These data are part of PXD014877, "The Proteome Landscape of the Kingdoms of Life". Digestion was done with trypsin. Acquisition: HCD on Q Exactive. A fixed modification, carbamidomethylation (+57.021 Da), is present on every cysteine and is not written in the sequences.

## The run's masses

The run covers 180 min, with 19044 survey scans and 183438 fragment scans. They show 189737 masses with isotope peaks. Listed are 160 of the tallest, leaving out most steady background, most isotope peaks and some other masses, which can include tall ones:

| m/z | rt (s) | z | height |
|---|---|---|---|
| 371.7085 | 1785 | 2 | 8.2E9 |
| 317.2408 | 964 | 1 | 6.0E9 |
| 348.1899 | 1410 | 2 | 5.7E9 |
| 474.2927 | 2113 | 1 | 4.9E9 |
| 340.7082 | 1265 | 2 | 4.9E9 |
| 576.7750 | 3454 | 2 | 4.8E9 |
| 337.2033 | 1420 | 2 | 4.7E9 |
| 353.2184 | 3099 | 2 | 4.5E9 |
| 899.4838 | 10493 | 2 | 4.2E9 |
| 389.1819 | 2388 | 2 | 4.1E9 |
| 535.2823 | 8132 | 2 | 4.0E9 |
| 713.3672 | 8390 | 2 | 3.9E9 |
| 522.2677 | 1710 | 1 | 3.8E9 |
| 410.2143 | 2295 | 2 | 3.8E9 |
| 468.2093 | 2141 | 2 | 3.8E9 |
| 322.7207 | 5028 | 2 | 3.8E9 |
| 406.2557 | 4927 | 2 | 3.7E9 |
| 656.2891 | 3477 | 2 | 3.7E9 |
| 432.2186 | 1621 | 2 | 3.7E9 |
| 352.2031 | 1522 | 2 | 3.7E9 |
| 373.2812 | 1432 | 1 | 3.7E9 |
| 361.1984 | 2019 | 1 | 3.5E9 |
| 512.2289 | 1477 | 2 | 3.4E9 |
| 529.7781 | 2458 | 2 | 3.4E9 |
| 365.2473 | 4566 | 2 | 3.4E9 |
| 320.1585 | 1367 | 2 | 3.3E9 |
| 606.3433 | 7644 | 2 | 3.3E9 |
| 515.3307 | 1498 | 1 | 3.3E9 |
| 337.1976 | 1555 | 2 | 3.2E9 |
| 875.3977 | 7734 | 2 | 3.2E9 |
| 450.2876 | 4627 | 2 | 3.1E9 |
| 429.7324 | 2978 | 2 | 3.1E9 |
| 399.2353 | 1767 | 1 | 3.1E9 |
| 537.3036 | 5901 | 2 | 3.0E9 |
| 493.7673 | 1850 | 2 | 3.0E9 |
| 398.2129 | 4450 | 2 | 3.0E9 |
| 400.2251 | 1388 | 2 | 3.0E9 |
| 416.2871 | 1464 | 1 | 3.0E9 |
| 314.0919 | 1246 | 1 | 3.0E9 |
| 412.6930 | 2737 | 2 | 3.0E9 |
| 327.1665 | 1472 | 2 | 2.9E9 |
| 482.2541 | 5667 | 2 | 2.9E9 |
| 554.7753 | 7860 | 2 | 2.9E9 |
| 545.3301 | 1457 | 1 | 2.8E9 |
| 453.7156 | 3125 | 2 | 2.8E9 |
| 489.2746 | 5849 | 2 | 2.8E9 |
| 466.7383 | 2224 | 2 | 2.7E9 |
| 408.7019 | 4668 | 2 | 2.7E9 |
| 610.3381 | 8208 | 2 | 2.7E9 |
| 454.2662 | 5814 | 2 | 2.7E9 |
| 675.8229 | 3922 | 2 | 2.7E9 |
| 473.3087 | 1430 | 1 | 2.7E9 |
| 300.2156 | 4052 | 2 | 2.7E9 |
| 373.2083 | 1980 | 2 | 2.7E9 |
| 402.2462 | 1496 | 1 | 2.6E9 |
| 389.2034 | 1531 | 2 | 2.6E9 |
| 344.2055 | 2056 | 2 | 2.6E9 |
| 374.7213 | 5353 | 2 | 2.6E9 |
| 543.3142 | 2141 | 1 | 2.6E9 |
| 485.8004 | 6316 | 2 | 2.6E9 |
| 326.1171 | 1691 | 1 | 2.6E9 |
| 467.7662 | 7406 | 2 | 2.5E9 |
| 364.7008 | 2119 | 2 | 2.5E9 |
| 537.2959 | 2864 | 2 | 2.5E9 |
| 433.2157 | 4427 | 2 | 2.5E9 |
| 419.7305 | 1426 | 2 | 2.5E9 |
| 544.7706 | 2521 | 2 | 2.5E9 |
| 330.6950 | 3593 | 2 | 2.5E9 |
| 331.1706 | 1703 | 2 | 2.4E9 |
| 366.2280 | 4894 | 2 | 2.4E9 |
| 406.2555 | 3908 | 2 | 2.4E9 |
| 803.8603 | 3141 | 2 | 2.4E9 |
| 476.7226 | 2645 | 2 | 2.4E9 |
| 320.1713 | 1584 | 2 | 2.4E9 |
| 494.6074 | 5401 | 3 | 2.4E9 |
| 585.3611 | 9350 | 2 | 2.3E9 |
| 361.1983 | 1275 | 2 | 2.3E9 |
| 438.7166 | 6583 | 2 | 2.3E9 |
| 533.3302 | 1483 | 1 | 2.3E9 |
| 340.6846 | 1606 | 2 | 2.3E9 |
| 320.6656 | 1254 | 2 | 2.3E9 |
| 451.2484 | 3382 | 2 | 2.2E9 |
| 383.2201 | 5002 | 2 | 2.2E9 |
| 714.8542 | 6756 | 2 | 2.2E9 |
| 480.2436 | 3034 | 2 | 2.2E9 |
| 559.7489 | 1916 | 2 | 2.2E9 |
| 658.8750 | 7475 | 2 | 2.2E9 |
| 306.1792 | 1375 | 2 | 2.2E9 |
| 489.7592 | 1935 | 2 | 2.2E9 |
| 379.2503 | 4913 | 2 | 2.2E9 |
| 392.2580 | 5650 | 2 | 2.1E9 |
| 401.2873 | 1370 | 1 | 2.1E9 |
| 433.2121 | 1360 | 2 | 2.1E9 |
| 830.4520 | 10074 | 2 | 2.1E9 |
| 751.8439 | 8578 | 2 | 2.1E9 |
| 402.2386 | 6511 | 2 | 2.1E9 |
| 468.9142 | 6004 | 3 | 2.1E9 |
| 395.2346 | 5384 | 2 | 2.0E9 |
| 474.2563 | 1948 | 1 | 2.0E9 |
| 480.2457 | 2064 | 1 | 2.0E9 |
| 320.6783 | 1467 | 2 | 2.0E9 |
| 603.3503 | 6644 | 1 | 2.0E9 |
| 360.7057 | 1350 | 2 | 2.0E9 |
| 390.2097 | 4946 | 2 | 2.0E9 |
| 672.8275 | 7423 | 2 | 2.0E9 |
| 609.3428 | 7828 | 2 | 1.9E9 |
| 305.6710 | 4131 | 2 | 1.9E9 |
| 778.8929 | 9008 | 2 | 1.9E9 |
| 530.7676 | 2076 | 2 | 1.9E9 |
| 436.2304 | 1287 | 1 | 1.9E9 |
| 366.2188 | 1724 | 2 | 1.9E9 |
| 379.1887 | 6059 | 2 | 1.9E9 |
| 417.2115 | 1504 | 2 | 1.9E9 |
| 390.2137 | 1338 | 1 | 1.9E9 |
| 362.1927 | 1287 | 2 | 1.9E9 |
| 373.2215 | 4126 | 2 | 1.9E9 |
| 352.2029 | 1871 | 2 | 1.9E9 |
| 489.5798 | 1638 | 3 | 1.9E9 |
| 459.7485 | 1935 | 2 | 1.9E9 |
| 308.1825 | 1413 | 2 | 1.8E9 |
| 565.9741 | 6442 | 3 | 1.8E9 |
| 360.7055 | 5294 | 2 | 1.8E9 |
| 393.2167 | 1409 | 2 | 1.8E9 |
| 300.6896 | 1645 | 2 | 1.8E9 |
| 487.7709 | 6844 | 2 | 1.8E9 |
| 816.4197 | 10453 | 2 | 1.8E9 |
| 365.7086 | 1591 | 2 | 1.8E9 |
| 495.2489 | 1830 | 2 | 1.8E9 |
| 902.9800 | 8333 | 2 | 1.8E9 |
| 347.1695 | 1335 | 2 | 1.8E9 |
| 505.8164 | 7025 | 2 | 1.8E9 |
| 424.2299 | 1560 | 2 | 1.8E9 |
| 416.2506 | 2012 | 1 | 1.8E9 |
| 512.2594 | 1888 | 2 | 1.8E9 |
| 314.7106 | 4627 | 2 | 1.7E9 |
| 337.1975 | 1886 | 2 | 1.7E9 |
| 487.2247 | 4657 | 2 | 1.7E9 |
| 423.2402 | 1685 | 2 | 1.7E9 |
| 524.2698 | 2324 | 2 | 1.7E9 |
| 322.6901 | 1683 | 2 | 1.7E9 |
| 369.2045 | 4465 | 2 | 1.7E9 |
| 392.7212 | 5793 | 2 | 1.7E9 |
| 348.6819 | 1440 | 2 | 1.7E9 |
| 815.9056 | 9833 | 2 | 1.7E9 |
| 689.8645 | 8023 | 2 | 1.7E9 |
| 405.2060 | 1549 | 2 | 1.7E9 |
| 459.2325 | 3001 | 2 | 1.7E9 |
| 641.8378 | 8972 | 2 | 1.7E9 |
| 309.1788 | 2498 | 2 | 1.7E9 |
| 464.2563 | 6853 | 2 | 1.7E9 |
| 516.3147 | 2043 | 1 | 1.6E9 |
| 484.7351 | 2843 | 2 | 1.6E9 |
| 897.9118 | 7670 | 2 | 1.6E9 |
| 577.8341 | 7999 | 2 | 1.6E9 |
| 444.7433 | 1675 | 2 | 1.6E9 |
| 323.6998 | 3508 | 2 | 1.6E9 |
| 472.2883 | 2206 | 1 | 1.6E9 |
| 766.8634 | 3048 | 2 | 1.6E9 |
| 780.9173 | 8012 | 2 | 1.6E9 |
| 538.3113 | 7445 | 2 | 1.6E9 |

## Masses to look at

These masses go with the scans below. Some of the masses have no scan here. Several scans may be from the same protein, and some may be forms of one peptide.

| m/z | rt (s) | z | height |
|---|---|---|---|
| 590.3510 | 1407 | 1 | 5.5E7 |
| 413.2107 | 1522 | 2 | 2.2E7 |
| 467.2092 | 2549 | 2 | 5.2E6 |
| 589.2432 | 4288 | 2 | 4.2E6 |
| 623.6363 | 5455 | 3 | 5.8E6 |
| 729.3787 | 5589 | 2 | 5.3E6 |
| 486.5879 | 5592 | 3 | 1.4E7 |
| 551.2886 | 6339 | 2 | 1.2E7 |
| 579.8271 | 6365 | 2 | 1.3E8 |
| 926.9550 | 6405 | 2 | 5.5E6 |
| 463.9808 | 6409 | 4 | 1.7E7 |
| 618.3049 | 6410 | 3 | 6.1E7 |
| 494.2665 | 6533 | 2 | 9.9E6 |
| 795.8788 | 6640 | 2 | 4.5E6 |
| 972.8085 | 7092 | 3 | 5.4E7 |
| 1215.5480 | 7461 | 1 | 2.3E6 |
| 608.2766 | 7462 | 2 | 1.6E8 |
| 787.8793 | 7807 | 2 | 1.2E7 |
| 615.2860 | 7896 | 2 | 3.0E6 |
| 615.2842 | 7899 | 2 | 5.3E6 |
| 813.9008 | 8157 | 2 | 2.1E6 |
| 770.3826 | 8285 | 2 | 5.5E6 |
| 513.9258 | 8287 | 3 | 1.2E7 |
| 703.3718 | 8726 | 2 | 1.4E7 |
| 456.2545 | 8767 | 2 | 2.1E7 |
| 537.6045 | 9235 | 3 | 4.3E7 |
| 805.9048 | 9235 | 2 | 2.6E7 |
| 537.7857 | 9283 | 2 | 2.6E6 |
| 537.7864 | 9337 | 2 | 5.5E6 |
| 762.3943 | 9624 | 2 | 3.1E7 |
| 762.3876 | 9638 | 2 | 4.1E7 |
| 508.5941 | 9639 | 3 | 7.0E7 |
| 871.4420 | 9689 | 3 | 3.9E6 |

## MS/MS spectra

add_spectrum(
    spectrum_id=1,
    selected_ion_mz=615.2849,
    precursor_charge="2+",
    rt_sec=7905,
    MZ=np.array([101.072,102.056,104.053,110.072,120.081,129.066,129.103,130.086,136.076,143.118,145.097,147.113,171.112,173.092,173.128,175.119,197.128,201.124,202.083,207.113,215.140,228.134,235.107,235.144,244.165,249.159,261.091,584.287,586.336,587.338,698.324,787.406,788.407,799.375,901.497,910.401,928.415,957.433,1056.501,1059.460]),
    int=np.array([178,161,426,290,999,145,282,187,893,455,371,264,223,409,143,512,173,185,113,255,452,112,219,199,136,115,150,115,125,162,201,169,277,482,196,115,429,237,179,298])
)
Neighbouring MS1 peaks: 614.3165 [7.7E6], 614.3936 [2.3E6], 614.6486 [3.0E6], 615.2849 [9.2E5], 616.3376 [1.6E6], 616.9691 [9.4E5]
Leading candidate: GLMETNFFDR
Assignment confidence: high, 99%
Protein: a variant or close relative of Tetratricopeptide repeat protein 38 (LOC426193, A0A8V0ZRA6)
Ions assigned: 102.056 (Imm-E); 104.053 (Imm-M); 120.081 (Imm-F); 143.118 (a2); 171.112 (b2); 175.119 (y1); 584.287 (y4); 698.324 (y5); 799.375 (y6); 910.401 (y7-H2O); 928.415 (y7); 1059.460 (y8)

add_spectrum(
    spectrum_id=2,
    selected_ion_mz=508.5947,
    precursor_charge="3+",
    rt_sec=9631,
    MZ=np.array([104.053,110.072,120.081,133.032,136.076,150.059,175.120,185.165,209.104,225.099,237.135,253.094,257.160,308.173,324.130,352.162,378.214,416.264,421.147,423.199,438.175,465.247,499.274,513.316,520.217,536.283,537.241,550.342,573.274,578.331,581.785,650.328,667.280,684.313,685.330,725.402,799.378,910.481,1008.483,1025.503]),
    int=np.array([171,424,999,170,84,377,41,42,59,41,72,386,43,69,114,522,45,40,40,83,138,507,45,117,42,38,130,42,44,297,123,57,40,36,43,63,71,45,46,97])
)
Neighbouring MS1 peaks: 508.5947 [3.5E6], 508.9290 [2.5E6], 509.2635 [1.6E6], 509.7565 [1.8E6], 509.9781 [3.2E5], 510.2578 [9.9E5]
Leading candidate: DHVLLFNDAHVLM
Assignment confidence: high, 99%
Protein: Tetratricopeptide repeat protein 38 (LOC426193, A0A8V0ZRA6)
Ions assigned: 104.053 (Imm-M); 110.072 (Imm-H); 120.081 (Imm-F); 150.059 (y1); 209.104 (int AH); 225.099 (a2); 237.135 (int HV); 253.094 (b2); 308.173 (int AHV); 324.130 (int DAH); 352.162 (b3); 423.199 (int DAHV); 438.175 (int NDAH); 465.247 (b4); 499.274 (y4); 573.274 (b10-NH3++); 578.331 (b5); 581.785 (b10++); 685.330 (y6); 725.402 (b6); 799.378 (y7); 1008.483 (b9-NH3); 1025.503 (b9)

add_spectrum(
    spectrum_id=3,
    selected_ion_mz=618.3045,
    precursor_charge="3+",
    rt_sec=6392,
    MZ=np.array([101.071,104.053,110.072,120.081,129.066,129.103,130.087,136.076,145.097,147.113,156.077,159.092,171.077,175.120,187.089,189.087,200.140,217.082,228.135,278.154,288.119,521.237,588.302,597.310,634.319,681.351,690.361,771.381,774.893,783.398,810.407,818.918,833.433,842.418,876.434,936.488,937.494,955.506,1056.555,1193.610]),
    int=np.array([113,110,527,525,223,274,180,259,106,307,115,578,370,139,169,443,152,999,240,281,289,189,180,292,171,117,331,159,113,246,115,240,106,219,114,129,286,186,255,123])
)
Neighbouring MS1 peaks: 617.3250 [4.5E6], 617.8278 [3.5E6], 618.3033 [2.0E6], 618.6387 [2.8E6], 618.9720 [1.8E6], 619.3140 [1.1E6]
Leading candidate: TDAWSVHTIAHVNE(+14.02)MK
Assignment confidence: medium, 65%
Other contenders: something unlisted - very low, 35%
Protein: Tetratricopeptide repeat protein 38 (LOC426193, A0A8V0ZRA6), if the peptide is right
Ions assigned: 104.053 (Imm-M); 110.072 (Imm-H); 129.103 (y1-H2O); 130.087 (y1-NH3); 147.113 (y1); 159.092 (Imm-W); 189.087 (a2); 217.082 (b2); 278.154 (y2); 288.119 (b3); 588.302 (y10-H2O++); 597.310 (y10++); 634.319 (y5); 681.351 (y12-H2O++); 690.361 (y12++); 771.381 (y6); 774.893 (y13-NH3++); 783.398 (y13++); 810.407 (y14-NH3++); 818.918 (y14++); 842.418 (y7); 876.434 (y15++); 937.494 (y8-H2O); 955.506 (y8); 1056.555 (y9); 1193.610 (y10)

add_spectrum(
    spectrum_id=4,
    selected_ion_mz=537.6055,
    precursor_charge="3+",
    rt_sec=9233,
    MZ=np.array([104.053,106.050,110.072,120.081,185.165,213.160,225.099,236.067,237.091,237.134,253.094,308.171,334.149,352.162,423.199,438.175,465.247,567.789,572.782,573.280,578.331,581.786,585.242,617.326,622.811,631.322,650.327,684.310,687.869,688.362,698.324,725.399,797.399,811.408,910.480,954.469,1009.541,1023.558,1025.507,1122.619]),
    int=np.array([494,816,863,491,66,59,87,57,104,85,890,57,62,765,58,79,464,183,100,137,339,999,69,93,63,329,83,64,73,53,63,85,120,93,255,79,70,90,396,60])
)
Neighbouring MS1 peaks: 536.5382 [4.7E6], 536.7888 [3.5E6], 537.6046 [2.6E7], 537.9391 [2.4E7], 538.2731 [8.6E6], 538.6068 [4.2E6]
Against scan 2, the neutral mass is about 87.03 Da heavier. Shared peaks include scan 2's b2, b3, b4, b5, b6, b9 and b10++. Moved by the same mass: scan 2's y1 to 237.091 (y2 here).
Leading candidate: DHVLLFNDAHVLMS
Assignment confidence: high, 99%
Protein: Tetratricopeptide repeat protein 38 (LOC426193, A0A8V0ZRA6)
Ions assigned: 104.053 (Imm-M); 106.050 (y1); 110.072 (Imm-H); 120.081 (Imm-F); 185.165 (int VL-CO); 213.160 (int VL); 225.099 (a2); 237.091 (y2); 237.134 (int HV); 253.094 (b2); 308.171 (int AHV); 334.149 (b3-H2O); 352.162 (b3); 423.199 (int DAHV); 438.175 (int NDAH); 465.247 (b4); 572.782 (b10-H2O++); 573.280 (b10-NH3++); 578.331 (b5); 581.786 (b10++); 622.811 (b11-NH3++); 631.322 (b11++); 687.869 (b12++); 725.399 (b6); 954.469 (b8); 1025.507 (b9)

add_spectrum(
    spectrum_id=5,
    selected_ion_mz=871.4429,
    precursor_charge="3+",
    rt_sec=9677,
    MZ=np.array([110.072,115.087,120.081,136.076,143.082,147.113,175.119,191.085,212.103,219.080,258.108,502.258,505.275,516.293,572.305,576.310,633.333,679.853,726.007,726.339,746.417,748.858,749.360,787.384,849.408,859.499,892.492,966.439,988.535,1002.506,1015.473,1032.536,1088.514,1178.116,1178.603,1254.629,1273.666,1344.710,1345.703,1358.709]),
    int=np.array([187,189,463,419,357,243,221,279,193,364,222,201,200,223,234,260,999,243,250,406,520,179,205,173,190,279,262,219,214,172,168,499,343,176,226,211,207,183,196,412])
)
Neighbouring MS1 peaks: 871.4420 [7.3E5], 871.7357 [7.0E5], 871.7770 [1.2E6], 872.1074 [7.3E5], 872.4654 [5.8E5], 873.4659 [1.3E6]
Leading candidate: AADPNFVM(+15.99)GHVIAN(+0.98)GLELIGAGSSVR
Assignment confidence: fairly high, 85%
Other contenders: something unlisted - very low, 15%
Protein: Tetratricopeptide repeat protein 38 (LOC426193, A0A8V0ZRA6)
Ions assigned: 110.072 (Imm-H); 115.087 (a2); 120.081 (Imm-F); 143.082 (b2); 175.119 (y1); 212.103 (int PN); 258.108 (b3); 505.275 (y5); 576.310 (y6); 633.333 (y7); 746.417 (y8); 859.499 (y9); 988.535 (y10); 1178.116 (y23++); 1273.666 (y13); 1344.710 (y14); 1345.703 (y14 13C)

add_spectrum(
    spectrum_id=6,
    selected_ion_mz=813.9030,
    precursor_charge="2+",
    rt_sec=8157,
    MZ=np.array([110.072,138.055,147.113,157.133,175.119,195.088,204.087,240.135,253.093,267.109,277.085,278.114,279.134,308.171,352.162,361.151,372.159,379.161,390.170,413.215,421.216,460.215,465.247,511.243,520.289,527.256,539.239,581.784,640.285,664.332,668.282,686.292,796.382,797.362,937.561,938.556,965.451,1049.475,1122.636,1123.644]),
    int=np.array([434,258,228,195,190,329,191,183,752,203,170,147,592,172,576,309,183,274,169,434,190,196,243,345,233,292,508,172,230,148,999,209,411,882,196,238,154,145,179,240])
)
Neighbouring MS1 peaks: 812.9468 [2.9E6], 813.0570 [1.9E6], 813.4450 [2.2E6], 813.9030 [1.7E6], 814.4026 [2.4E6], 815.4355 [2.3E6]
Leading candidate: DHVLLFNDAHVLM(+15.99)S
Assignment confidence: very low, 30%
Other contenders: something unlisted - medium, 70%
Protein: Tetratricopeptide repeat protein 38 (LOC426193, A0A8V0ZRA6), if the peptide is right
Ions assigned: 110.072 (Imm-H); 253.093 (b2); 352.162 (b3); 465.247 (b4); 581.784 (b10++); 1049.475 (y9)

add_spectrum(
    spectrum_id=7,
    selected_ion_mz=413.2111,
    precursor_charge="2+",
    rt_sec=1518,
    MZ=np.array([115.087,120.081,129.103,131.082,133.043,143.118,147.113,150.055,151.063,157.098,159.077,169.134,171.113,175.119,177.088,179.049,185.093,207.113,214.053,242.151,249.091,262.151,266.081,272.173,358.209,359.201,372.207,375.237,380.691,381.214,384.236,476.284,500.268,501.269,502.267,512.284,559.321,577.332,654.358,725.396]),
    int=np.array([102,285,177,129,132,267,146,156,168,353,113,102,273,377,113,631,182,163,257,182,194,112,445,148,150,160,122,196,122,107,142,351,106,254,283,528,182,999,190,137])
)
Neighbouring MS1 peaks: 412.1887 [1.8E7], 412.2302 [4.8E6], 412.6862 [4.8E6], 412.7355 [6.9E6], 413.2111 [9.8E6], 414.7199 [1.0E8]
Leading candidate: TM(+15.99)TTLSR
Assignment confidence: high, 99%
Protein: Tetratricopeptide repeat protein 38 (LOC426193, A0A8V0ZRA6)
Ions assigned: 175.119 (y1); 185.093 (b2-CH4SO); 249.091 (b2); 262.151 (y2); 358.209 (y3-NH3); 375.237 (y3); 381.214 (prec-CH4SO++); 476.284 (y4); 559.321 (y5-H2O); 577.332 (y5)

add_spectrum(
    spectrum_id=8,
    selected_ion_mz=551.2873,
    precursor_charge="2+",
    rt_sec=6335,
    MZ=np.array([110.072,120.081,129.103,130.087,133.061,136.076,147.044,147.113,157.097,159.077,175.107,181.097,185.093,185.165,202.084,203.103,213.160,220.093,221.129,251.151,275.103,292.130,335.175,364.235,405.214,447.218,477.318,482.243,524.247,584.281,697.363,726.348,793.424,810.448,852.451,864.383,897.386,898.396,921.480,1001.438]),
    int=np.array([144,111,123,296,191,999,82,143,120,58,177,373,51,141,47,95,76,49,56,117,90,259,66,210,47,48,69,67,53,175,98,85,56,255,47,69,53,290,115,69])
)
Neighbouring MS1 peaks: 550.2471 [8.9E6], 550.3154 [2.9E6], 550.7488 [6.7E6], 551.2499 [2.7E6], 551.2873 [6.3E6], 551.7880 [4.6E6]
Leading candidate: YQLIHLGGSN
Assignment confidence: high, 99%
Protein: Tetratricopeptide repeat protein 38 (LOC426193, A0A8V0ZRA6)
Ions assigned: 110.072 (Imm-H); 133.061 (y1); 136.076 (Imm-Y); 202.084 (y2-H2O); 220.093 (y2); 251.151 (int IH); 275.103 (b2-NH3); 292.130 (b2); 364.235 (int LIH); 405.214 (b3); 447.218 (y5); 477.318 (int LIHL); 584.281 (y6); 697.363 (y7); 793.424 (y8-NH3); 810.448 (y8); 921.480 (y9-NH3)

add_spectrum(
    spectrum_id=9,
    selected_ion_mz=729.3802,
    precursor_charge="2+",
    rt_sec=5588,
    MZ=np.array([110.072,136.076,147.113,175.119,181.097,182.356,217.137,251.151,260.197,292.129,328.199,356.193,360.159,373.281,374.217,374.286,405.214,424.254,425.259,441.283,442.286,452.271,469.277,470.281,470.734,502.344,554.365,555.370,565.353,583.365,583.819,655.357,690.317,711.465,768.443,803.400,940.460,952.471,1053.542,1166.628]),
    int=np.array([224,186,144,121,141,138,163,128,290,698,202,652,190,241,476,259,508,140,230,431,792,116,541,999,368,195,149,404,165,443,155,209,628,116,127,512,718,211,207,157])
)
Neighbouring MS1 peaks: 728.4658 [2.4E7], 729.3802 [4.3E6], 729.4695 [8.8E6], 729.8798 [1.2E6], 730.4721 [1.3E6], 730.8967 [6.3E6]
Against scan 8, the neutral mass is about 356.19 Da heavier. Recurring here: scan 8's b2 and b3. Moved by the same mass: that scan's y5 to 803.400 (y8 here), y6 to 940.460 (y9 here), y7 to 1053.542 (y10 here), y8 to 1166.628 (y11 here).
Leading candidate: YQLIHLGGSN(+0.98)AQR
Assignment confidence: fairly high, 95%
Protein: Tetratricopeptide repeat protein 38 (LOC426193, A0A8V0ZRA6)
Ions assigned: 110.072 (Imm-H); 136.076 (Imm-Y); 175.119 (y1); 251.151 (int IH); 292.129 (b2); 374.217 (y3); 405.214 (b3); 470.734 (y9++); 583.819 (y11++); 655.357 (b5); 690.317 (y7); 768.443 (b6); 803.400 (y8); 940.460 (y9); 1053.542 (y10); 1166.628 (y11)

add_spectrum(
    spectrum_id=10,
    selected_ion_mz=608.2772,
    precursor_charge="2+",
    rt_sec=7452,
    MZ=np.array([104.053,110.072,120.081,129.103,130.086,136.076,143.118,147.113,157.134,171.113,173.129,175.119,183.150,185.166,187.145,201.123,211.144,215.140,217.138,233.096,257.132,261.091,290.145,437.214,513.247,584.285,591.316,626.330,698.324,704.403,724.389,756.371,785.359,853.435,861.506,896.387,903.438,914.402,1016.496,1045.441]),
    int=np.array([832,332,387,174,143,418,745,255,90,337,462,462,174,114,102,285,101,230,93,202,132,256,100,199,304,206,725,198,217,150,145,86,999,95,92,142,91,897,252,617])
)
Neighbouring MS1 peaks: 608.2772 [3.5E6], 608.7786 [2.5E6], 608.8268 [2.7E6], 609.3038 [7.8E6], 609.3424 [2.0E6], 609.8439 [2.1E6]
Leading candidate: GLMESNFFDR
Assignment confidence: high, 99%
Protein: Tetratricopeptide repeat protein 38 (LOC426193, A0A8V0ZRA6)
Ions assigned: 104.053 (Imm-M); 120.081 (Imm-F); 143.118 (a2); 171.113 (b2); 175.119 (y1); 233.096 (int ME-CO); 261.091 (int ME); 290.145 (y2); 437.214 (y3); 584.285 (y4); 698.324 (y5); 785.359 (y6); 896.387 (y7-H2O); 914.402 (y7); 1045.441 (y8)

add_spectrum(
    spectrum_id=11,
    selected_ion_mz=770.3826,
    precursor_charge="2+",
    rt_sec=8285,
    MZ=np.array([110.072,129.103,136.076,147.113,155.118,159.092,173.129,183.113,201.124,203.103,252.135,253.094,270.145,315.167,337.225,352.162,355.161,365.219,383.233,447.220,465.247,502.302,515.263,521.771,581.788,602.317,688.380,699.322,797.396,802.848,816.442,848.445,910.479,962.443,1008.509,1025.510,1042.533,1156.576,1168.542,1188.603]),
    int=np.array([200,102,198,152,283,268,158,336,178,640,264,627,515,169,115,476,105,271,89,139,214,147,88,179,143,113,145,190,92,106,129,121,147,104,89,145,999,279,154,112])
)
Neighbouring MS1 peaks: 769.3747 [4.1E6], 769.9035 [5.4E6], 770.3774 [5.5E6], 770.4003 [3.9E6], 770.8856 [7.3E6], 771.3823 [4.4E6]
Against scan 2, the neutral mass is about 15.99 Da heavier. Shared peaks include scan 2's b2, b3, b4, b9 and b10++. Moved by the same mass: that scan's y4 to 515.263.
Leading candidate: DHVLLFNDAHVLM(+15.99)
Assignment confidence: high, 98%
Protein: Tetratricopeptide repeat protein 38 (LOC426193, A0A8V0ZRA6)
Ions assigned: 110.072 (Imm-H); 253.094 (b2); 352.162 (b3); 465.247 (b4); 515.263 (y4); 581.788 (b10++); 962.443 (y8); 1025.510 (b9); 1188.603 (y10)

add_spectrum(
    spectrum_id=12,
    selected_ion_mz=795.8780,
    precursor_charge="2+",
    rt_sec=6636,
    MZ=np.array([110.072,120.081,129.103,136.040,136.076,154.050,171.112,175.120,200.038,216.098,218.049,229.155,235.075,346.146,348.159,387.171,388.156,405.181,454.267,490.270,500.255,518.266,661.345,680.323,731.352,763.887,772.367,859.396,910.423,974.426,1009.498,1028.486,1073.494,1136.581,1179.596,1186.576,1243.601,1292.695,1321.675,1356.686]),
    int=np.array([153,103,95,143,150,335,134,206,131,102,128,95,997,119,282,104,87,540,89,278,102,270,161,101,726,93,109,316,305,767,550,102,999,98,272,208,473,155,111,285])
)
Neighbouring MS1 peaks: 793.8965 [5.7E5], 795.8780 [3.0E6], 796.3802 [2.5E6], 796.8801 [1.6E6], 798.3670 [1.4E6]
Leading candidate: SM(+15.99)LGIVDSSSM(+15.99)LYR
Assignment confidence: high, 99%
Protein: Tetratricopeptide repeat protein 38 (LOC426193, A0A8V0ZRA6)
Ions assigned: 136.076 (Imm-Y); 171.112 (int LG); 175.120 (y1); 235.075 (b2); 348.159 (b3); 387.171 (b4-H2O); 405.181 (b4); 454.267 (b5-CH4SO); 490.270 (a5); 500.255 (b5-H2O); 518.266 (b5); 772.367 (y6); 859.396 (y7); 910.423 (y8-CH4SO); 974.426 (y8); 1009.498 (y9-CH4SO); 1073.494 (y9); 1179.596 (y11-CH4SO); 1186.576 (y10); 1243.601 (y11); 1292.695 (y12-CH4SO); 1356.686 (y12)

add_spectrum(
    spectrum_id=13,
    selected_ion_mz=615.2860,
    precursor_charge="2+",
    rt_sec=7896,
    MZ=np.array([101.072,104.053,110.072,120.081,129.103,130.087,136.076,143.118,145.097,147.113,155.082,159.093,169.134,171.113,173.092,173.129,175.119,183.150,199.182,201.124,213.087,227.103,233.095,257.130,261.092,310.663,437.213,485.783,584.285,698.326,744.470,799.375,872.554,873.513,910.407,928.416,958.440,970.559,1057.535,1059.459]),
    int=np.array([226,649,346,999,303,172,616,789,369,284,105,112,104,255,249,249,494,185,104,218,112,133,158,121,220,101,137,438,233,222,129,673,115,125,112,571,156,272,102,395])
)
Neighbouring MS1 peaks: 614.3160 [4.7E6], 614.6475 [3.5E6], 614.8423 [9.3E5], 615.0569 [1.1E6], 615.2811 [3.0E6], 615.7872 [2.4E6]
The same precursor as scan 1 and at about the same time. The peaks in common include scan 1's b2, y1, y4, y5, y6, y7 and y8.
Leading candidate: GLMETNFFDR
Assignment confidence: high, 99%
Protein: a variant or close relative of Tetratricopeptide repeat protein 38 (LOC426193, A0A8V0ZRA6)
Ions assigned: 104.053 (Imm-M); 120.081 (Imm-F); 143.118 (a2); 171.113 (b2); 175.119 (y1); 233.095 (int ME-CO); 261.092 (int ME); 437.213 (y3); 584.285 (y4); 698.326 (y5); 799.375 (y6); 910.407 (y7-H2O); 928.416 (y7); 1059.459 (y8)

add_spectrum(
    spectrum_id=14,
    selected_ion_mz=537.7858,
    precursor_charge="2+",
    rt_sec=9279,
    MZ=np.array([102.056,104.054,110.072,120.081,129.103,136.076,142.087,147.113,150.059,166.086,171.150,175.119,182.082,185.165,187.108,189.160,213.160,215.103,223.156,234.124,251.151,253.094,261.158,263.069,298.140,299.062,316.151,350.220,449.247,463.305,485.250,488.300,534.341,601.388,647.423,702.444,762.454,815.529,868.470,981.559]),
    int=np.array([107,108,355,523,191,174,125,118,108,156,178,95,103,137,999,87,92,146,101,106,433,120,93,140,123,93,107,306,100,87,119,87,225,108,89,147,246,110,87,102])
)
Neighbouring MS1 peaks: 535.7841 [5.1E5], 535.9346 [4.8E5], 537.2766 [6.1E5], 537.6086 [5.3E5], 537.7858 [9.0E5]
Leading candidate: LHVLALDM(+15.99)F
Assignment confidence: high, 99%
Protein: Tetratricopeptide repeat protein 38 (LOC426193, A0A8V0ZRA6)
Ions assigned: 104.054 (Imm-M); 110.072 (Imm-H); 120.081 (Imm-F); 166.086 (y1); 223.156 (a2); 251.151 (b2); 350.220 (b3); 463.305 (b4); 534.341 (b5); 647.423 (b6); 762.454 (b7)

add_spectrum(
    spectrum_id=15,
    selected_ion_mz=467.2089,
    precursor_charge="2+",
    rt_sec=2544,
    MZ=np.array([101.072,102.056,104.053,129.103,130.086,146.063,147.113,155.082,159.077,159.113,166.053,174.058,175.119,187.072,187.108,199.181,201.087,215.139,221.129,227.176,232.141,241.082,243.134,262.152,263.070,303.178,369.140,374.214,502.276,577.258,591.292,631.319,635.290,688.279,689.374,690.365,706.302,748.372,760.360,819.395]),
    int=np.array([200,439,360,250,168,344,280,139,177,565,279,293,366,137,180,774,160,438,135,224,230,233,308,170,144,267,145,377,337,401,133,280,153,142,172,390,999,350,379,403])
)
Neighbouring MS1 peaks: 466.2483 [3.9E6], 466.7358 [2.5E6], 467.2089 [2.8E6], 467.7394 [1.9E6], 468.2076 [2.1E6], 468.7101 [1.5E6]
Leading candidate: (+42.01)-MEEQAAGR
Assignment confidence: high, 99%
Protein: tRNA splicing endonuclease subunit 15 (TSEN15, A0A8V0YIN1)
Ions assigned: 101.072 (Imm-Q); 102.056 (Imm-E); 104.053 (Imm-M); 146.063 (a1); 174.058 (b1); 175.119 (y1); 232.141 (y2); 303.178 (y3); 374.214 (y4); 502.276 (y5); 631.319 (y6); 760.360 (y7)

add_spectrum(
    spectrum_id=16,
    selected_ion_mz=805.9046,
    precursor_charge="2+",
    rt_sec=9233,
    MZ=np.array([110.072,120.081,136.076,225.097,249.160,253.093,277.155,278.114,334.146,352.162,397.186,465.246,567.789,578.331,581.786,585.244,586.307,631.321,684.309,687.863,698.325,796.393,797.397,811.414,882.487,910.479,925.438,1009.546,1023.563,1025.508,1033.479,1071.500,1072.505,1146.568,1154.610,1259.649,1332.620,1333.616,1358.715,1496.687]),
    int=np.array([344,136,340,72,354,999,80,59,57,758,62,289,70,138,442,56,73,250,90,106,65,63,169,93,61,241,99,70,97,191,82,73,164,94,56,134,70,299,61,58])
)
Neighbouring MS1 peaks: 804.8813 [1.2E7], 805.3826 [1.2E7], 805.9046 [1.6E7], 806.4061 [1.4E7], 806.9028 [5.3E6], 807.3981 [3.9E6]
The same neutral mass as scan 4, at another charge and at about the same time. Recurring here: that scan's b2, b3, b4, b5, b9, b10++, b11++ and b12++.
Leading candidate: DHVLLFNDAHVLMS
Assignment confidence: high, 99%
Protein: Tetratricopeptide repeat protein 38 (LOC426193, A0A8V0ZRA6)
Ions assigned: 110.072 (Imm-H); 120.081 (Imm-F); 225.097 (a2); 253.093 (b2); 352.162 (b3); 465.246 (b4); 578.331 (b5); 581.786 (b10++); 586.307 (y5); 631.321 (b11++); 687.863 (b12++); 797.397 (prec-NH3++); 1025.508 (b9); 1033.479 (y9); 1146.568 (y10); 1259.649 (y11); 1358.715 (y12)

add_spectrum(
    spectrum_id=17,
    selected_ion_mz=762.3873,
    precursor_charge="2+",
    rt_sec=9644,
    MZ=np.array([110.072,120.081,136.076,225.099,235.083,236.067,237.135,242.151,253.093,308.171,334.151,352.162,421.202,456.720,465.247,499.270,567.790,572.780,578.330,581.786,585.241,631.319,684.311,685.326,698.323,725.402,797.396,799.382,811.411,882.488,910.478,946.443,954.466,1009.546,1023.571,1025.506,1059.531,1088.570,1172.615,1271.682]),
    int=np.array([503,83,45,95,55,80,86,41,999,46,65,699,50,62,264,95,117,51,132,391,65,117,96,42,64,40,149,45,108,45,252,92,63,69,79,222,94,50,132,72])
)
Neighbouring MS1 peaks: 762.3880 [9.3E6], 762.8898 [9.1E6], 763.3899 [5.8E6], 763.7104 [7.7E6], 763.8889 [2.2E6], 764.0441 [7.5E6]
Same neutral mass as scan 2, at another charge and at about the same time. The peaks in common include scan 2's b3, b4, b5, b6, b9, b10++, y4 and y7.
Leading candidate: DHVLLFNDAHVLM
Assignment confidence: high, 99%
Protein: Tetratricopeptide repeat protein 38 (LOC426193, A0A8V0ZRA6)
Ions assigned: 110.072 (Imm-H); 120.081 (Imm-F); 225.099 (a2); 235.083 (b2-H2O); 237.135 (int HV); 253.093 (b2); 308.171 (int AHV); 334.151 (b3-H2O); 352.162 (b3); 465.247 (b4); 499.270 (y4); 572.780 (b10-H2O++); 578.330 (b5); 581.786 (b10++); 631.319 (b11++); 725.402 (b6); 799.382 (y7); 946.443 (y8); 954.466 (b8); 1025.506 (b9); 1059.531 (y9); 1172.615 (y10); 1271.682 (y11)

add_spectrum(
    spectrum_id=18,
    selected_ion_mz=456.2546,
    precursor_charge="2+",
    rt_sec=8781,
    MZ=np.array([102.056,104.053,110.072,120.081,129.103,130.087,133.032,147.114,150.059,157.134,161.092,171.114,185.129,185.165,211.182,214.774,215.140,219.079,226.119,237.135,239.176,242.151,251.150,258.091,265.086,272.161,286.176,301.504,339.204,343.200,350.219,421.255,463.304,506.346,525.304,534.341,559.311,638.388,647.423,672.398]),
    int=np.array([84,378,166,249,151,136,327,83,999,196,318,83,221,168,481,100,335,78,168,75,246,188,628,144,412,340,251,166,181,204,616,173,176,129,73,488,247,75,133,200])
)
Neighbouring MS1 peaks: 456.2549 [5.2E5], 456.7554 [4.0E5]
Against scan 14, the neutral mass is about 163.06 Da lighter. Shared peaks include scan 14's b2, b3, b4, b5 and b6.
Leading candidate: LHVLALDM
Assignment confidence: high, 99%
Protein: Tetratricopeptide repeat protein 38 (LOC426193, A0A8V0ZRA6)
Ions assigned: 104.053 (Imm-M); 110.072 (Imm-H); 150.059 (y1); 157.134 (int LA-CO); 185.129 (int LA); 237.135 (int HV); 251.150 (b2); 265.086 (y2); 350.219 (b3); 421.255 (int HVLA); 463.304 (b4); 506.346 (a5); 534.341 (b5); 647.423 (b6)

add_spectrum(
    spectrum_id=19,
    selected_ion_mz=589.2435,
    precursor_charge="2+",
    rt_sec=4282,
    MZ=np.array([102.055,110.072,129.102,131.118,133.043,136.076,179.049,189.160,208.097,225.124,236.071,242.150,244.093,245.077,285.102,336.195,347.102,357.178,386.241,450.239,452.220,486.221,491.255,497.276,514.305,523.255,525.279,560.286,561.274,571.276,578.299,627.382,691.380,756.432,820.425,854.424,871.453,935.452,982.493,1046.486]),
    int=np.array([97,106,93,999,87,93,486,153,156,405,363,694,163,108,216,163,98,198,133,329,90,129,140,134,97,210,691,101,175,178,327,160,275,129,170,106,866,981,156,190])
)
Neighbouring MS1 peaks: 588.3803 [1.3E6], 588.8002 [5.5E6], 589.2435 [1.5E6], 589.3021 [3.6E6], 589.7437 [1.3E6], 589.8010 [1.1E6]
Leading candidate: NDENLGGIEGC
Assignment confidence: low, 60%
Other contenders: something unlisted - low, 40%
Protein: Tetratricopeptide repeat protein 38 (LOC426193, A0A8V0ZRA6), if the peptide is right
Ions assigned: 102.055 (Imm-E); 133.043 (Imm-C(cam)); 179.049 (y1); 236.071 (y2); 347.102 (y3-H2O)

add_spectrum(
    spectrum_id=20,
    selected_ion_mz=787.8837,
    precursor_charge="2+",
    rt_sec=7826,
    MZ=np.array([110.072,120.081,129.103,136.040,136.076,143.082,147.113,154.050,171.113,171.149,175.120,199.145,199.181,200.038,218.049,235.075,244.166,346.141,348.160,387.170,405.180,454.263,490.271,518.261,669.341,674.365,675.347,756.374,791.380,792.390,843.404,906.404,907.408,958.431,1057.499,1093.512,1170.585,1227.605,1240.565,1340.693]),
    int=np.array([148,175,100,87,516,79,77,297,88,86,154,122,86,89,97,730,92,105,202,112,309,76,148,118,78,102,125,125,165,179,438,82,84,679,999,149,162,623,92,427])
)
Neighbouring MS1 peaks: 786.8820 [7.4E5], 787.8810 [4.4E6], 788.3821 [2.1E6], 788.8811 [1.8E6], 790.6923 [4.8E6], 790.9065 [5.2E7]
Compared with scan 12, this peptide measures about 15.99 Da lighter. Recurring here: scan 12's b2, b3, b4, b5 and y1. Moved by the same mass: scan 12's y6 to 756.374, y7 to 843.404, y8 to 958.431, y9 to 1057.499, y10 to 1170.585.
Leading candidate: SM(+15.99)LGIVDSSSMLYR
Assignment confidence: high, 99%
Protein: Tetratricopeptide repeat protein 38 (LOC426193, A0A8V0ZRA6)
Ions assigned: 136.076 (Imm-Y); 171.113 (int LG); 175.120 (y1); 235.075 (b2); 348.160 (b3); 387.170 (b4-H2O); 405.180 (b4); 490.271 (a5); 518.261 (b5); 669.341 (y5); 756.374 (y6); 843.404 (y7); 958.431 (y8); 1057.499 (y9); 1170.585 (y10); 1227.605 (y11); 1340.693 (y12)

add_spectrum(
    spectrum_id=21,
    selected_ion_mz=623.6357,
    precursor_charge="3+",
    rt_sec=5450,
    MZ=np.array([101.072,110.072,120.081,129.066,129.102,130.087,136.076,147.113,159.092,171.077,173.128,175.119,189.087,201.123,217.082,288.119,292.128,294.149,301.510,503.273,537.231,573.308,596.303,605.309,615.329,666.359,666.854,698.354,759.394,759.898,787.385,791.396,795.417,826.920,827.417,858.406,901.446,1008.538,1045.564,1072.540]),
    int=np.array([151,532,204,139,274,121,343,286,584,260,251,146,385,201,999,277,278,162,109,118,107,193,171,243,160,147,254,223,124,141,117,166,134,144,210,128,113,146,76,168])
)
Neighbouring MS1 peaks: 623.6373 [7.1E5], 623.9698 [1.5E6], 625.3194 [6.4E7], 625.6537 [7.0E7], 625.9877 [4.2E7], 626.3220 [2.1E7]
Leading candidate: TDAWSVHTIAHVNE(+14.02)M(+15.99)K
Assignment confidence: low, 45%
Other contenders: something unlisted - low, 55%
Protein: Tetratricopeptide repeat protein 38 (LOC426193, A0A8V0ZRA6), if the peptide is right
Ions assigned: 110.072 (Imm-H); 129.102 (y1-H2O); 130.087 (y1-NH3); 147.113 (y1); 159.092 (Imm-W); 189.087 (a2); 217.082 (b2); 288.119 (b3); 294.149 (y2); 573.308 (y10-CH4SO++); 596.303 (y10-H2O++); 605.309 (y10++); 666.359 (y12-CH4SO++); 698.354 (y12++); 759.394 (y13-CH4SO++); 759.898 (y13-CH4SO++ 13C); 787.385 (y6); 791.396 (y13++); 826.920 (y14++); 827.417 (y14++ 13C); 858.406 (y7); 1072.540 (y9)

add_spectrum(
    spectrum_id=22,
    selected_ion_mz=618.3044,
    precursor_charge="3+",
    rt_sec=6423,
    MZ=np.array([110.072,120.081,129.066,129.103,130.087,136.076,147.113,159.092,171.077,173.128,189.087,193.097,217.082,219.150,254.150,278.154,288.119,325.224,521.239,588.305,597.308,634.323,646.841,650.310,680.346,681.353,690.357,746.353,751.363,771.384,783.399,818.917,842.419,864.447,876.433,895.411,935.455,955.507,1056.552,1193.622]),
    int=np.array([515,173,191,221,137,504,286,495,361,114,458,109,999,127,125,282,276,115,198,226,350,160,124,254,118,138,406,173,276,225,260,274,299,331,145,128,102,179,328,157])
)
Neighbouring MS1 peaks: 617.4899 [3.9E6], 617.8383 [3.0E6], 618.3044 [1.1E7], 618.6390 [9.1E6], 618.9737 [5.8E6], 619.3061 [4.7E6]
Leading candidate: TDAWSVHTIAHVNE(+14.02)MK
Assignment confidence: low, 55%
Other contenders: something unlisted - low, 45%
Protein: Tetratricopeptide repeat protein 38 (LOC426193, A0A8V0ZRA6), if the peptide is right
Ions assigned: 110.072 (Imm-H); 129.103 (y1-H2O); 130.087 (y1-NH3); 147.113 (y1); 159.092 (Imm-W); 189.087 (a2); 217.082 (b2); 278.154 (y2); 288.119 (b3); 588.305 (y10-H2O++); 597.308 (y10++); 634.323 (y5); 646.841 (y11++); 681.353 (y12-H2O++); 690.357 (y12++); 771.384 (y6); 783.399 (y13++); 818.917 (y14++); 842.419 (y7); 876.433 (y15++); 955.507 (y8); 1056.552 (y9)

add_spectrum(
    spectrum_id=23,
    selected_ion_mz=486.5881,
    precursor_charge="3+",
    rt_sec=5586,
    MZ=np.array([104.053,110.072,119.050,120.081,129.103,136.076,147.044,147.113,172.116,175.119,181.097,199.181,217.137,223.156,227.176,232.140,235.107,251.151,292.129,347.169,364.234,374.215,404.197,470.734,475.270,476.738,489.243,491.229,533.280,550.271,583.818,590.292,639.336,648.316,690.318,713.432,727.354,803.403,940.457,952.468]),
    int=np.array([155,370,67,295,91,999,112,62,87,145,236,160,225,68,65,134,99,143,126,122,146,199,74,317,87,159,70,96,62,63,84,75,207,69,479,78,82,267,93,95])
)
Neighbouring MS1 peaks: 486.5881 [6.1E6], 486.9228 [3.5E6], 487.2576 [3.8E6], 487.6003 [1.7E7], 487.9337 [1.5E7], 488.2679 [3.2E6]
The same neutral mass as scan 9, in a different charge state and at about the same time. Recurring here: scan 9's b2, y1, y3, y7, y8, y9, y9++ and y11++.
Leading candidate: YQLIHLGGSN(+0.98)AQR
Assignment confidence: high, 98%
Protein: Tetratricopeptide repeat protein 38 (LOC426193, A0A8V0ZRA6)
Ions assigned: 110.072 (Imm-H); 136.076 (Imm-Y); 175.119 (y1); 199.181 (int LI-CO); 223.156 (int IH-CO); 227.176 (int LI); 251.151 (int IH); 292.129 (b2); 364.234 (int LIH); 374.215 (y3); 470.734 (y9++); 489.243 (y4); 583.818 (y11++); 639.336 (y12-NH3++); 690.318 (y7); 803.403 (y8); 940.457 (y9)

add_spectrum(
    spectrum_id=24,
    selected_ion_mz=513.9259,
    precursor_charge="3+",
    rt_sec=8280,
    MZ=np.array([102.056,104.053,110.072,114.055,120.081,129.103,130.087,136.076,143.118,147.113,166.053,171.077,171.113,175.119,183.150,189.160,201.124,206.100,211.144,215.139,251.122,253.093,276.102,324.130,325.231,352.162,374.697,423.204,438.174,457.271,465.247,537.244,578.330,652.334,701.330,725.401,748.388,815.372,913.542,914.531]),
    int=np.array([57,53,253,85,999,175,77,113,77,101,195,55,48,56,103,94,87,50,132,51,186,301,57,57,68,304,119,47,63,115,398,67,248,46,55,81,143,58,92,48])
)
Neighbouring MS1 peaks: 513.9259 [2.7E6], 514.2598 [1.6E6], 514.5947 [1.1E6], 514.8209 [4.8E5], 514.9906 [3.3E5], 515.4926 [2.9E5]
Same neutral mass as scan 11, in a different charge state and at about the same time. Recurring here: scan 11's b2, b3 and b4.
Leading candidate: DHVLLFNDAHVLM(+15.99)
Assignment confidence: high, 99%
Protein: Tetratricopeptide repeat protein 38 (LOC426193, A0A8V0ZRA6)
Ions assigned: 102.056 (y1-CH4SO); 104.053 (Imm-M); 110.072 (Imm-H); 120.081 (Imm-F); 166.053 (y1); 215.139 (y2-CH4SO); 253.093 (b2); 324.130 (int DAH); 352.162 (b3); 438.174 (int NDAH); 465.247 (b4); 578.330 (b5); 701.330 (y6); 725.401 (b6); 815.372 (y7)

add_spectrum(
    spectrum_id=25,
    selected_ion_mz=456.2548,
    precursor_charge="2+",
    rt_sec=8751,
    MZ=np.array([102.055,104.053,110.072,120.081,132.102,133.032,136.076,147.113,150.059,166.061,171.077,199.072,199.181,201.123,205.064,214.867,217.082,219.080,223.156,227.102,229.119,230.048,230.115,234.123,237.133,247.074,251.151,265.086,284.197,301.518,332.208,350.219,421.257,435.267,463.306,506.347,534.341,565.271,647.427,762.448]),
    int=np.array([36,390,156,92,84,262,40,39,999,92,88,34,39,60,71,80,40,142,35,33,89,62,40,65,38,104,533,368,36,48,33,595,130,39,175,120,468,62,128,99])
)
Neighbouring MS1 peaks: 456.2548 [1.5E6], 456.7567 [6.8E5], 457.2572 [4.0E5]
The same precursor as scan 18. Recurring here: scan 18's b2, b3, b4, b5, b6, y1 and y2.
Leading candidate: LHVLALDM
Assignment confidence: high, 99%
Protein: Tetratricopeptide repeat protein 38 (LOC426193, A0A8V0ZRA6)
Ions assigned: 104.053 (Imm-M); 110.072 (Imm-H); 150.059 (y1); 201.123 (int LD-CO); 223.156 (a2); 229.119 (int LD); 237.133 (int HV); 247.074 (y2-H2O); 251.151 (b2); 265.086 (y2); 284.197 (int VLA); 332.208 (b3-H2O); 350.219 (b3); 421.257 (int HVLA); 463.306 (b4); 506.347 (a5); 534.341 (b5); 647.427 (b6); 762.448 (b7)

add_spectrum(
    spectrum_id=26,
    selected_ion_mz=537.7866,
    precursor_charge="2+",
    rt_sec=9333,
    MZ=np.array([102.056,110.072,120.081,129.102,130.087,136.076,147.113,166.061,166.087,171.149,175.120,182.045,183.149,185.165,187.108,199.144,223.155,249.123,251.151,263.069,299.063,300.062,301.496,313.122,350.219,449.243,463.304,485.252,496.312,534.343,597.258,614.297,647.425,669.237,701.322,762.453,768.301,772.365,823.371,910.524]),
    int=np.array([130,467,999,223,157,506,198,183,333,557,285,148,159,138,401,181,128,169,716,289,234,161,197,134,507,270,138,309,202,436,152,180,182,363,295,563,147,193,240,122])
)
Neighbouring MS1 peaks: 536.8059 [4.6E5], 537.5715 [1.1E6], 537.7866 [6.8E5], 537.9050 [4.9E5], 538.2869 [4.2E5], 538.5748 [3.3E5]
The same precursor as scan 14. Shared peaks include scan 14's b2, b3, b4, b5, b6, b7 and y1.
Leading candidate: LHVLALDM(+15.99)F
Assignment confidence: high, 99%
Protein: Tetratricopeptide repeat protein 38 (LOC426193, A0A8V0ZRA6)
Ions assigned: 110.072 (Imm-H); 120.081 (Imm-F); 166.087 (y1); 223.155 (a2); 249.123 (y2-CH4SO); 251.151 (b2); 263.069 (int DM(+15.99)); 313.122 (y2); 350.219 (b3); 463.304 (b4); 534.343 (b5); 647.425 (b6); 762.453 (b7)

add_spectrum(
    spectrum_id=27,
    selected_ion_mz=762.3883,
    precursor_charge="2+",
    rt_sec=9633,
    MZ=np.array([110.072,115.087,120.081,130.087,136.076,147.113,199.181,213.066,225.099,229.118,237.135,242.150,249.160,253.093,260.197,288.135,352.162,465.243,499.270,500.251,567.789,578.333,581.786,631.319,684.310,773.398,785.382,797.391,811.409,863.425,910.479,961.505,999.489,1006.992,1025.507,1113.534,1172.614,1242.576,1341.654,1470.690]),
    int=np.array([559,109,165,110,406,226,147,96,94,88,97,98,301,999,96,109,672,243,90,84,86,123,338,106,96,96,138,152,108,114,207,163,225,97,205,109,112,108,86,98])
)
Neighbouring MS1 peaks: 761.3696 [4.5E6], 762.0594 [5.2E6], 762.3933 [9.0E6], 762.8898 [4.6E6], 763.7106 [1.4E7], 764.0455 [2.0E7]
The same neutral mass as scan 2, at another charge and at about the same time. Shared peaks include that scan's b2, b3, b4, b5, b9, b10++ and y4.
Leading candidate: DHVLLFNDAHVLM
Assignment confidence: high, 98%
Protein: Tetratricopeptide repeat protein 38 (LOC426193, A0A8V0ZRA6)
Ions assigned: 110.072 (Imm-H); 120.081 (Imm-F); 225.099 (a2); 237.135 (int HV); 253.093 (b2); 352.162 (b3); 465.243 (b4); 499.270 (y4); 578.333 (b5); 581.786 (b10++); 631.319 (b11++); 1025.507 (b9); 1172.614 (y10)

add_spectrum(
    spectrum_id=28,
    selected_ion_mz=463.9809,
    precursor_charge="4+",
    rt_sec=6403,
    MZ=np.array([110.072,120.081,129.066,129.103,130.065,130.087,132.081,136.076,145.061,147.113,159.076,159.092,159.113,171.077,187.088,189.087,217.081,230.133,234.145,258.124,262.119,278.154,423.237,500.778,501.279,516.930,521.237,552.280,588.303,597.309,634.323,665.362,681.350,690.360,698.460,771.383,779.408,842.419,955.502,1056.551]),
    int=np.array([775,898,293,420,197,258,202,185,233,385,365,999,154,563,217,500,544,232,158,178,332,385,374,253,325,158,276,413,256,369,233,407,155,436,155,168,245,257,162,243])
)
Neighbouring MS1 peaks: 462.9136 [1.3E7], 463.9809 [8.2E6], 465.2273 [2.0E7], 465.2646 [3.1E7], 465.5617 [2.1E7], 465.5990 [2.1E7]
Leading candidate: TDAWSVHTIAHVNE(+14.02)MK
Assignment confidence: medium, 65%
Other contenders: something unlisted - very low, 35%
Protein: Tetratricopeptide repeat protein 38 (LOC426193, A0A8V0ZRA6), if the peptide is right
Ions assigned: 110.072 (Imm-H); 129.103 (y1-H2O); 130.087 (y1-NH3); 147.113 (y1); 159.092 (Imm-W); 189.087 (a2); 217.081 (b2); 258.124 (int AW); 278.154 (y2); 423.237 (int HTIA); 588.303 (y10-H2O++); 597.309 (y10++); 634.323 (y5); 681.350 (y12-H2O++); 690.360 (y12++); 771.383 (y6); 842.419 (y7); 955.502 (y8); 1056.551 (y9)

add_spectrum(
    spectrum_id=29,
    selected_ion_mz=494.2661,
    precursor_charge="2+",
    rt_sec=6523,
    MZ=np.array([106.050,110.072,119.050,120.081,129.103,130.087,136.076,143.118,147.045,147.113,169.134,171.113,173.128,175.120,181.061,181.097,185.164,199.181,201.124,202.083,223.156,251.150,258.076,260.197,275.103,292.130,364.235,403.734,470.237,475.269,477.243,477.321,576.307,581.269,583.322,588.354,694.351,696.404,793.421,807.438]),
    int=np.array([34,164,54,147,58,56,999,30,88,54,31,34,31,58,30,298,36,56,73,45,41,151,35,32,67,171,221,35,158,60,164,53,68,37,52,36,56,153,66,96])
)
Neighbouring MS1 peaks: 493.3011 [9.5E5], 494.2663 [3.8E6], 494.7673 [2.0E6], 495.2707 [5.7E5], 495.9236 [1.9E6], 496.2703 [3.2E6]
Compared with scan 8, this peptide measures about 114.04 Da lighter. Shared peaks include that scan's b2. Moved by the same mass: that scan's y2 to 106.050 (y1 here), y6 to 470.237 (y5 here), y7 to 583.322 (y6 here), y8 to 696.404 (y7 here).
Leading candidate: YQLIHLGGS
Assignment confidence: high, 99%
Protein: Tetratricopeptide repeat protein 38 (LOC426193, A0A8V0ZRA6)
Ions assigned: 106.050 (y1); 110.072 (Imm-H); 136.076 (Imm-Y); 143.118 (int LG-CO); 171.113 (int LG); 202.083 (y3-H2O); 223.156 (int IH-CO); 251.150 (int IH); 275.103 (b2-NH3); 292.130 (b2); 364.235 (int LIH); 403.734 (y8-H2O++); 470.237 (y5); 477.321 (int LIHL); 583.322 (y6); 696.404 (y7)

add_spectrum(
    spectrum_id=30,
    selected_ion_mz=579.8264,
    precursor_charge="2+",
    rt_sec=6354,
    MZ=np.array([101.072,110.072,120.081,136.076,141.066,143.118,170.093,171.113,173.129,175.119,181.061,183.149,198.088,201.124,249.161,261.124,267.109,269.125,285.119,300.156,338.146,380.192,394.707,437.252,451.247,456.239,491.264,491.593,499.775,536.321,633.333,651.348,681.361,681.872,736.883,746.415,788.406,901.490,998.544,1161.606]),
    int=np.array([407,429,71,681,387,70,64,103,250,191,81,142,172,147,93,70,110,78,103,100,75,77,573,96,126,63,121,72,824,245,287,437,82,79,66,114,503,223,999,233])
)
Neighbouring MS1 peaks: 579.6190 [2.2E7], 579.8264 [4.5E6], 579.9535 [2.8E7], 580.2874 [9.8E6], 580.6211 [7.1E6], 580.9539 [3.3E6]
Against scan 5, this peptide measures about 1453.67 Da lighter. Recurring here: scan 5's y1, y7 and y8.
Leading candidate: GLELIGAGSSVR
Assignment confidence: medium, 75%
Other contenders: something unlisted - very low, 25%
Protein: Tetratricopeptide repeat protein 38 (LOC426193, A0A8V0ZRA6), if the peptide is right
Ions assigned: 143.118 (a2); 171.113 (b2); 175.119 (y1); 300.156 (b3); 633.333 (y7); 746.415 (y8)

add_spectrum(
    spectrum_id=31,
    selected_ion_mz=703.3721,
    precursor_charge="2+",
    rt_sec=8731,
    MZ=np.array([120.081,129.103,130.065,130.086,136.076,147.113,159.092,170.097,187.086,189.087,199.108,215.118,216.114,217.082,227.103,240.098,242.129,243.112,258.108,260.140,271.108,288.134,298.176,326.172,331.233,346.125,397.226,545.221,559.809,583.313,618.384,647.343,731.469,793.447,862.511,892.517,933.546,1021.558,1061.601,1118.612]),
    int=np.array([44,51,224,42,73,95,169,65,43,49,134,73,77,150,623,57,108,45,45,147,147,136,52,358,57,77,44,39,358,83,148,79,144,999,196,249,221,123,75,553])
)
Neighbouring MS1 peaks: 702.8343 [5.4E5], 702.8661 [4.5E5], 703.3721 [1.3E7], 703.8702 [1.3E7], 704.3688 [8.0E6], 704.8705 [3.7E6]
Leading candidate: WTPEVPLSSYVK
Assignment confidence: high, 99%
Protein: Tetratricopeptide repeat protein 38 (LOC426193, A0A8V0ZRA6)
Ions assigned: 129.103 (y1-H2O); 130.086 (y1-NH3); 136.076 (Imm-Y); 147.113 (y1); 159.092 (Imm-W); 199.108 (int TP); 227.103 (int PE); 260.140 (a2); 288.134 (b2); 298.176 (int PLS); 326.172 (int PEV); 397.226 (y7++); 559.809 (y10++); 583.313 (y5); 647.343 (int PLSSYV); 793.447 (y7); 892.517 (y8); 1021.558 (y9); 1118.612 (y10)

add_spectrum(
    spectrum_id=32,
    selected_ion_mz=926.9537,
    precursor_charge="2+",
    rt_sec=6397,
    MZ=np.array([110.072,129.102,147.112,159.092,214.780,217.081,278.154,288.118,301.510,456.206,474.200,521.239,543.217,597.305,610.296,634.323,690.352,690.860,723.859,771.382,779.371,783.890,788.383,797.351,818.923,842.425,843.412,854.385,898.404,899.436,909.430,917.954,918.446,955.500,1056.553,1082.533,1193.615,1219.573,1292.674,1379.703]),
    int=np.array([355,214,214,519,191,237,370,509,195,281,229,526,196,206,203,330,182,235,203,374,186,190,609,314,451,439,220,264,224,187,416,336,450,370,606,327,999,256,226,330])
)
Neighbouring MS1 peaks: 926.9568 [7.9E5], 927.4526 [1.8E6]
Leading candidate: not identified

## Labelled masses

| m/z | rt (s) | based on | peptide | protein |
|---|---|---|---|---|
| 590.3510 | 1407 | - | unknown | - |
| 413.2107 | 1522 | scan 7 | TM(+15.99)TTLSR | Tetratricopeptide repeat protein 38 (A0A8V0ZRA6) |
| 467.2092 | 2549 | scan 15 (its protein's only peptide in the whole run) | (+42.01)-MEEQAAGR | TSEN15 (rests on one peptide) |
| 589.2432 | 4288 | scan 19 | NDENLGGIEGC (uncertain) | Tetratricopeptide repeat protein 38 (A0A8V0ZRA6), if the peptide is right |
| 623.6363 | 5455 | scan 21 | TDAWSVHTIAHVNE(+14.02)M(+15.99)K (only a guess) | Tetratricopeptide repeat protein 38 (A0A8V0ZRA6), if the peptide is right |
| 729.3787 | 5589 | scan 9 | YQLIHLGGSN(+0.98)AQR | Tetratricopeptide repeat protein 38 (A0A8V0ZRA6) |
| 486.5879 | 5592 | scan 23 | YQLIHLGGSN(+0.98)AQR | Tetratricopeptide repeat protein 38 (A0A8V0ZRA6) |
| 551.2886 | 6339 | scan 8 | YQLIHLGGSN | Tetratricopeptide repeat protein 38 (A0A8V0ZRA6) |
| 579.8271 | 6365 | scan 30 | GLELIGAGSSVR (uncertain) | Tetratricopeptide repeat protein 38 (A0A8V0ZRA6), if the peptide is right |
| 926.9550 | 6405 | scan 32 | unknown | - |
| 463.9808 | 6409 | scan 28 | TDAWSVHTIAHVNE(+14.02)MK (uncertain) | Tetratricopeptide repeat protein 38 (A0A8V0ZRA6), if the peptide is right |
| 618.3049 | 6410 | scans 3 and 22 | TDAWSVHTIAHVNE(+14.02)MK (uncertain) | Tetratricopeptide repeat protein 38 (A0A8V0ZRA6), if the peptide is right |
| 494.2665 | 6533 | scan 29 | YQLIHLGGS | Tetratricopeptide repeat protein 38 (A0A8V0ZRA6) |
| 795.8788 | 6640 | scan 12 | SM(+15.99)LGIVDSSSM(+15.99)LYR | Tetratricopeptide repeat protein 38 (A0A8V0ZRA6) |
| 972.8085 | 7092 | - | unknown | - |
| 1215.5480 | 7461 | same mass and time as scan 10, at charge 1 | GLMESNFFDR | Tetratricopeptide repeat protein 38 (A0A8V0ZRA6) |
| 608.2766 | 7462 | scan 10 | GLMESNFFDR | Tetratricopeptide repeat protein 38 (A0A8V0ZRA6) |
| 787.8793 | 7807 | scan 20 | SM(+15.99)LGIVDSSSMLYR | Tetratricopeptide repeat protein 38 (A0A8V0ZRA6) |
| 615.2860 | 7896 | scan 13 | GLMETNFFDR | a variant or close relative of Tetratricopeptide repeat protein 38 (A0A8V0ZRA6) |
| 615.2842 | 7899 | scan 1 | GLMETNFFDR | a variant or close relative of Tetratricopeptide repeat protein 38 (A0A8V0ZRA6) |
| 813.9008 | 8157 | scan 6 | DHVLLFNDAHVLM(+15.99)S (only a guess) | Tetratricopeptide repeat protein 38 (A0A8V0ZRA6), if the peptide is right |
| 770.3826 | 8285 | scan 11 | DHVLLFNDAHVLM(+15.99) | Tetratricopeptide repeat protein 38 (A0A8V0ZRA6) |
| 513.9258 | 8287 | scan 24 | DHVLLFNDAHVLM(+15.99) | Tetratricopeptide repeat protein 38 (A0A8V0ZRA6) |
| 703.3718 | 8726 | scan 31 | WTPEVPLSSYVK | Tetratricopeptide repeat protein 38 (A0A8V0ZRA6) |
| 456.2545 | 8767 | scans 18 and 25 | LHVLALDM | Tetratricopeptide repeat protein 38 (A0A8V0ZRA6) |
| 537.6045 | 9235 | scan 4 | DHVLLFNDAHVLMS | Tetratricopeptide repeat protein 38 (A0A8V0ZRA6) |
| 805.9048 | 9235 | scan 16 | DHVLLFNDAHVLMS | Tetratricopeptide repeat protein 38 (A0A8V0ZRA6) |
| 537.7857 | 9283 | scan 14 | LHVLALDM(+15.99)F | Tetratricopeptide repeat protein 38 (A0A8V0ZRA6) |
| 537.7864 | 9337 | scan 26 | LHVLALDM(+15.99)F | Tetratricopeptide repeat protein 38 (A0A8V0ZRA6) |
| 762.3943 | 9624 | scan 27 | DHVLLFNDAHVLM | Tetratricopeptide repeat protein 38 (A0A8V0ZRA6) |
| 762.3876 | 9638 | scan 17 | DHVLLFNDAHVLM | Tetratricopeptide repeat protein 38 (A0A8V0ZRA6) |
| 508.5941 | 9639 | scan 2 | DHVLLFNDAHVLM | Tetratricopeptide repeat protein 38 (A0A8V0ZRA6) |
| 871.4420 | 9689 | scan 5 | AADPNFVM(+15.99)GHVIAN(+0.98)GLELIGAGSSVR | Tetratricopeptide repeat protein 38 (A0A8V0ZRA6) |

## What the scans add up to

- Scans 1, 2, 4, 5, 7, 8, 9, 10, 11, 12, 13, 14, 16, 17, 18, 20, 23, 24, 25, 26, 27, 29 and 31: 13 peptides of Tetratricopeptide repeat protein 38 (LOC426193, A0A8V0ZRA6) or of its close relatives. Scans 3, 6, 19, 21, 22, 28 and 30 may belong here too.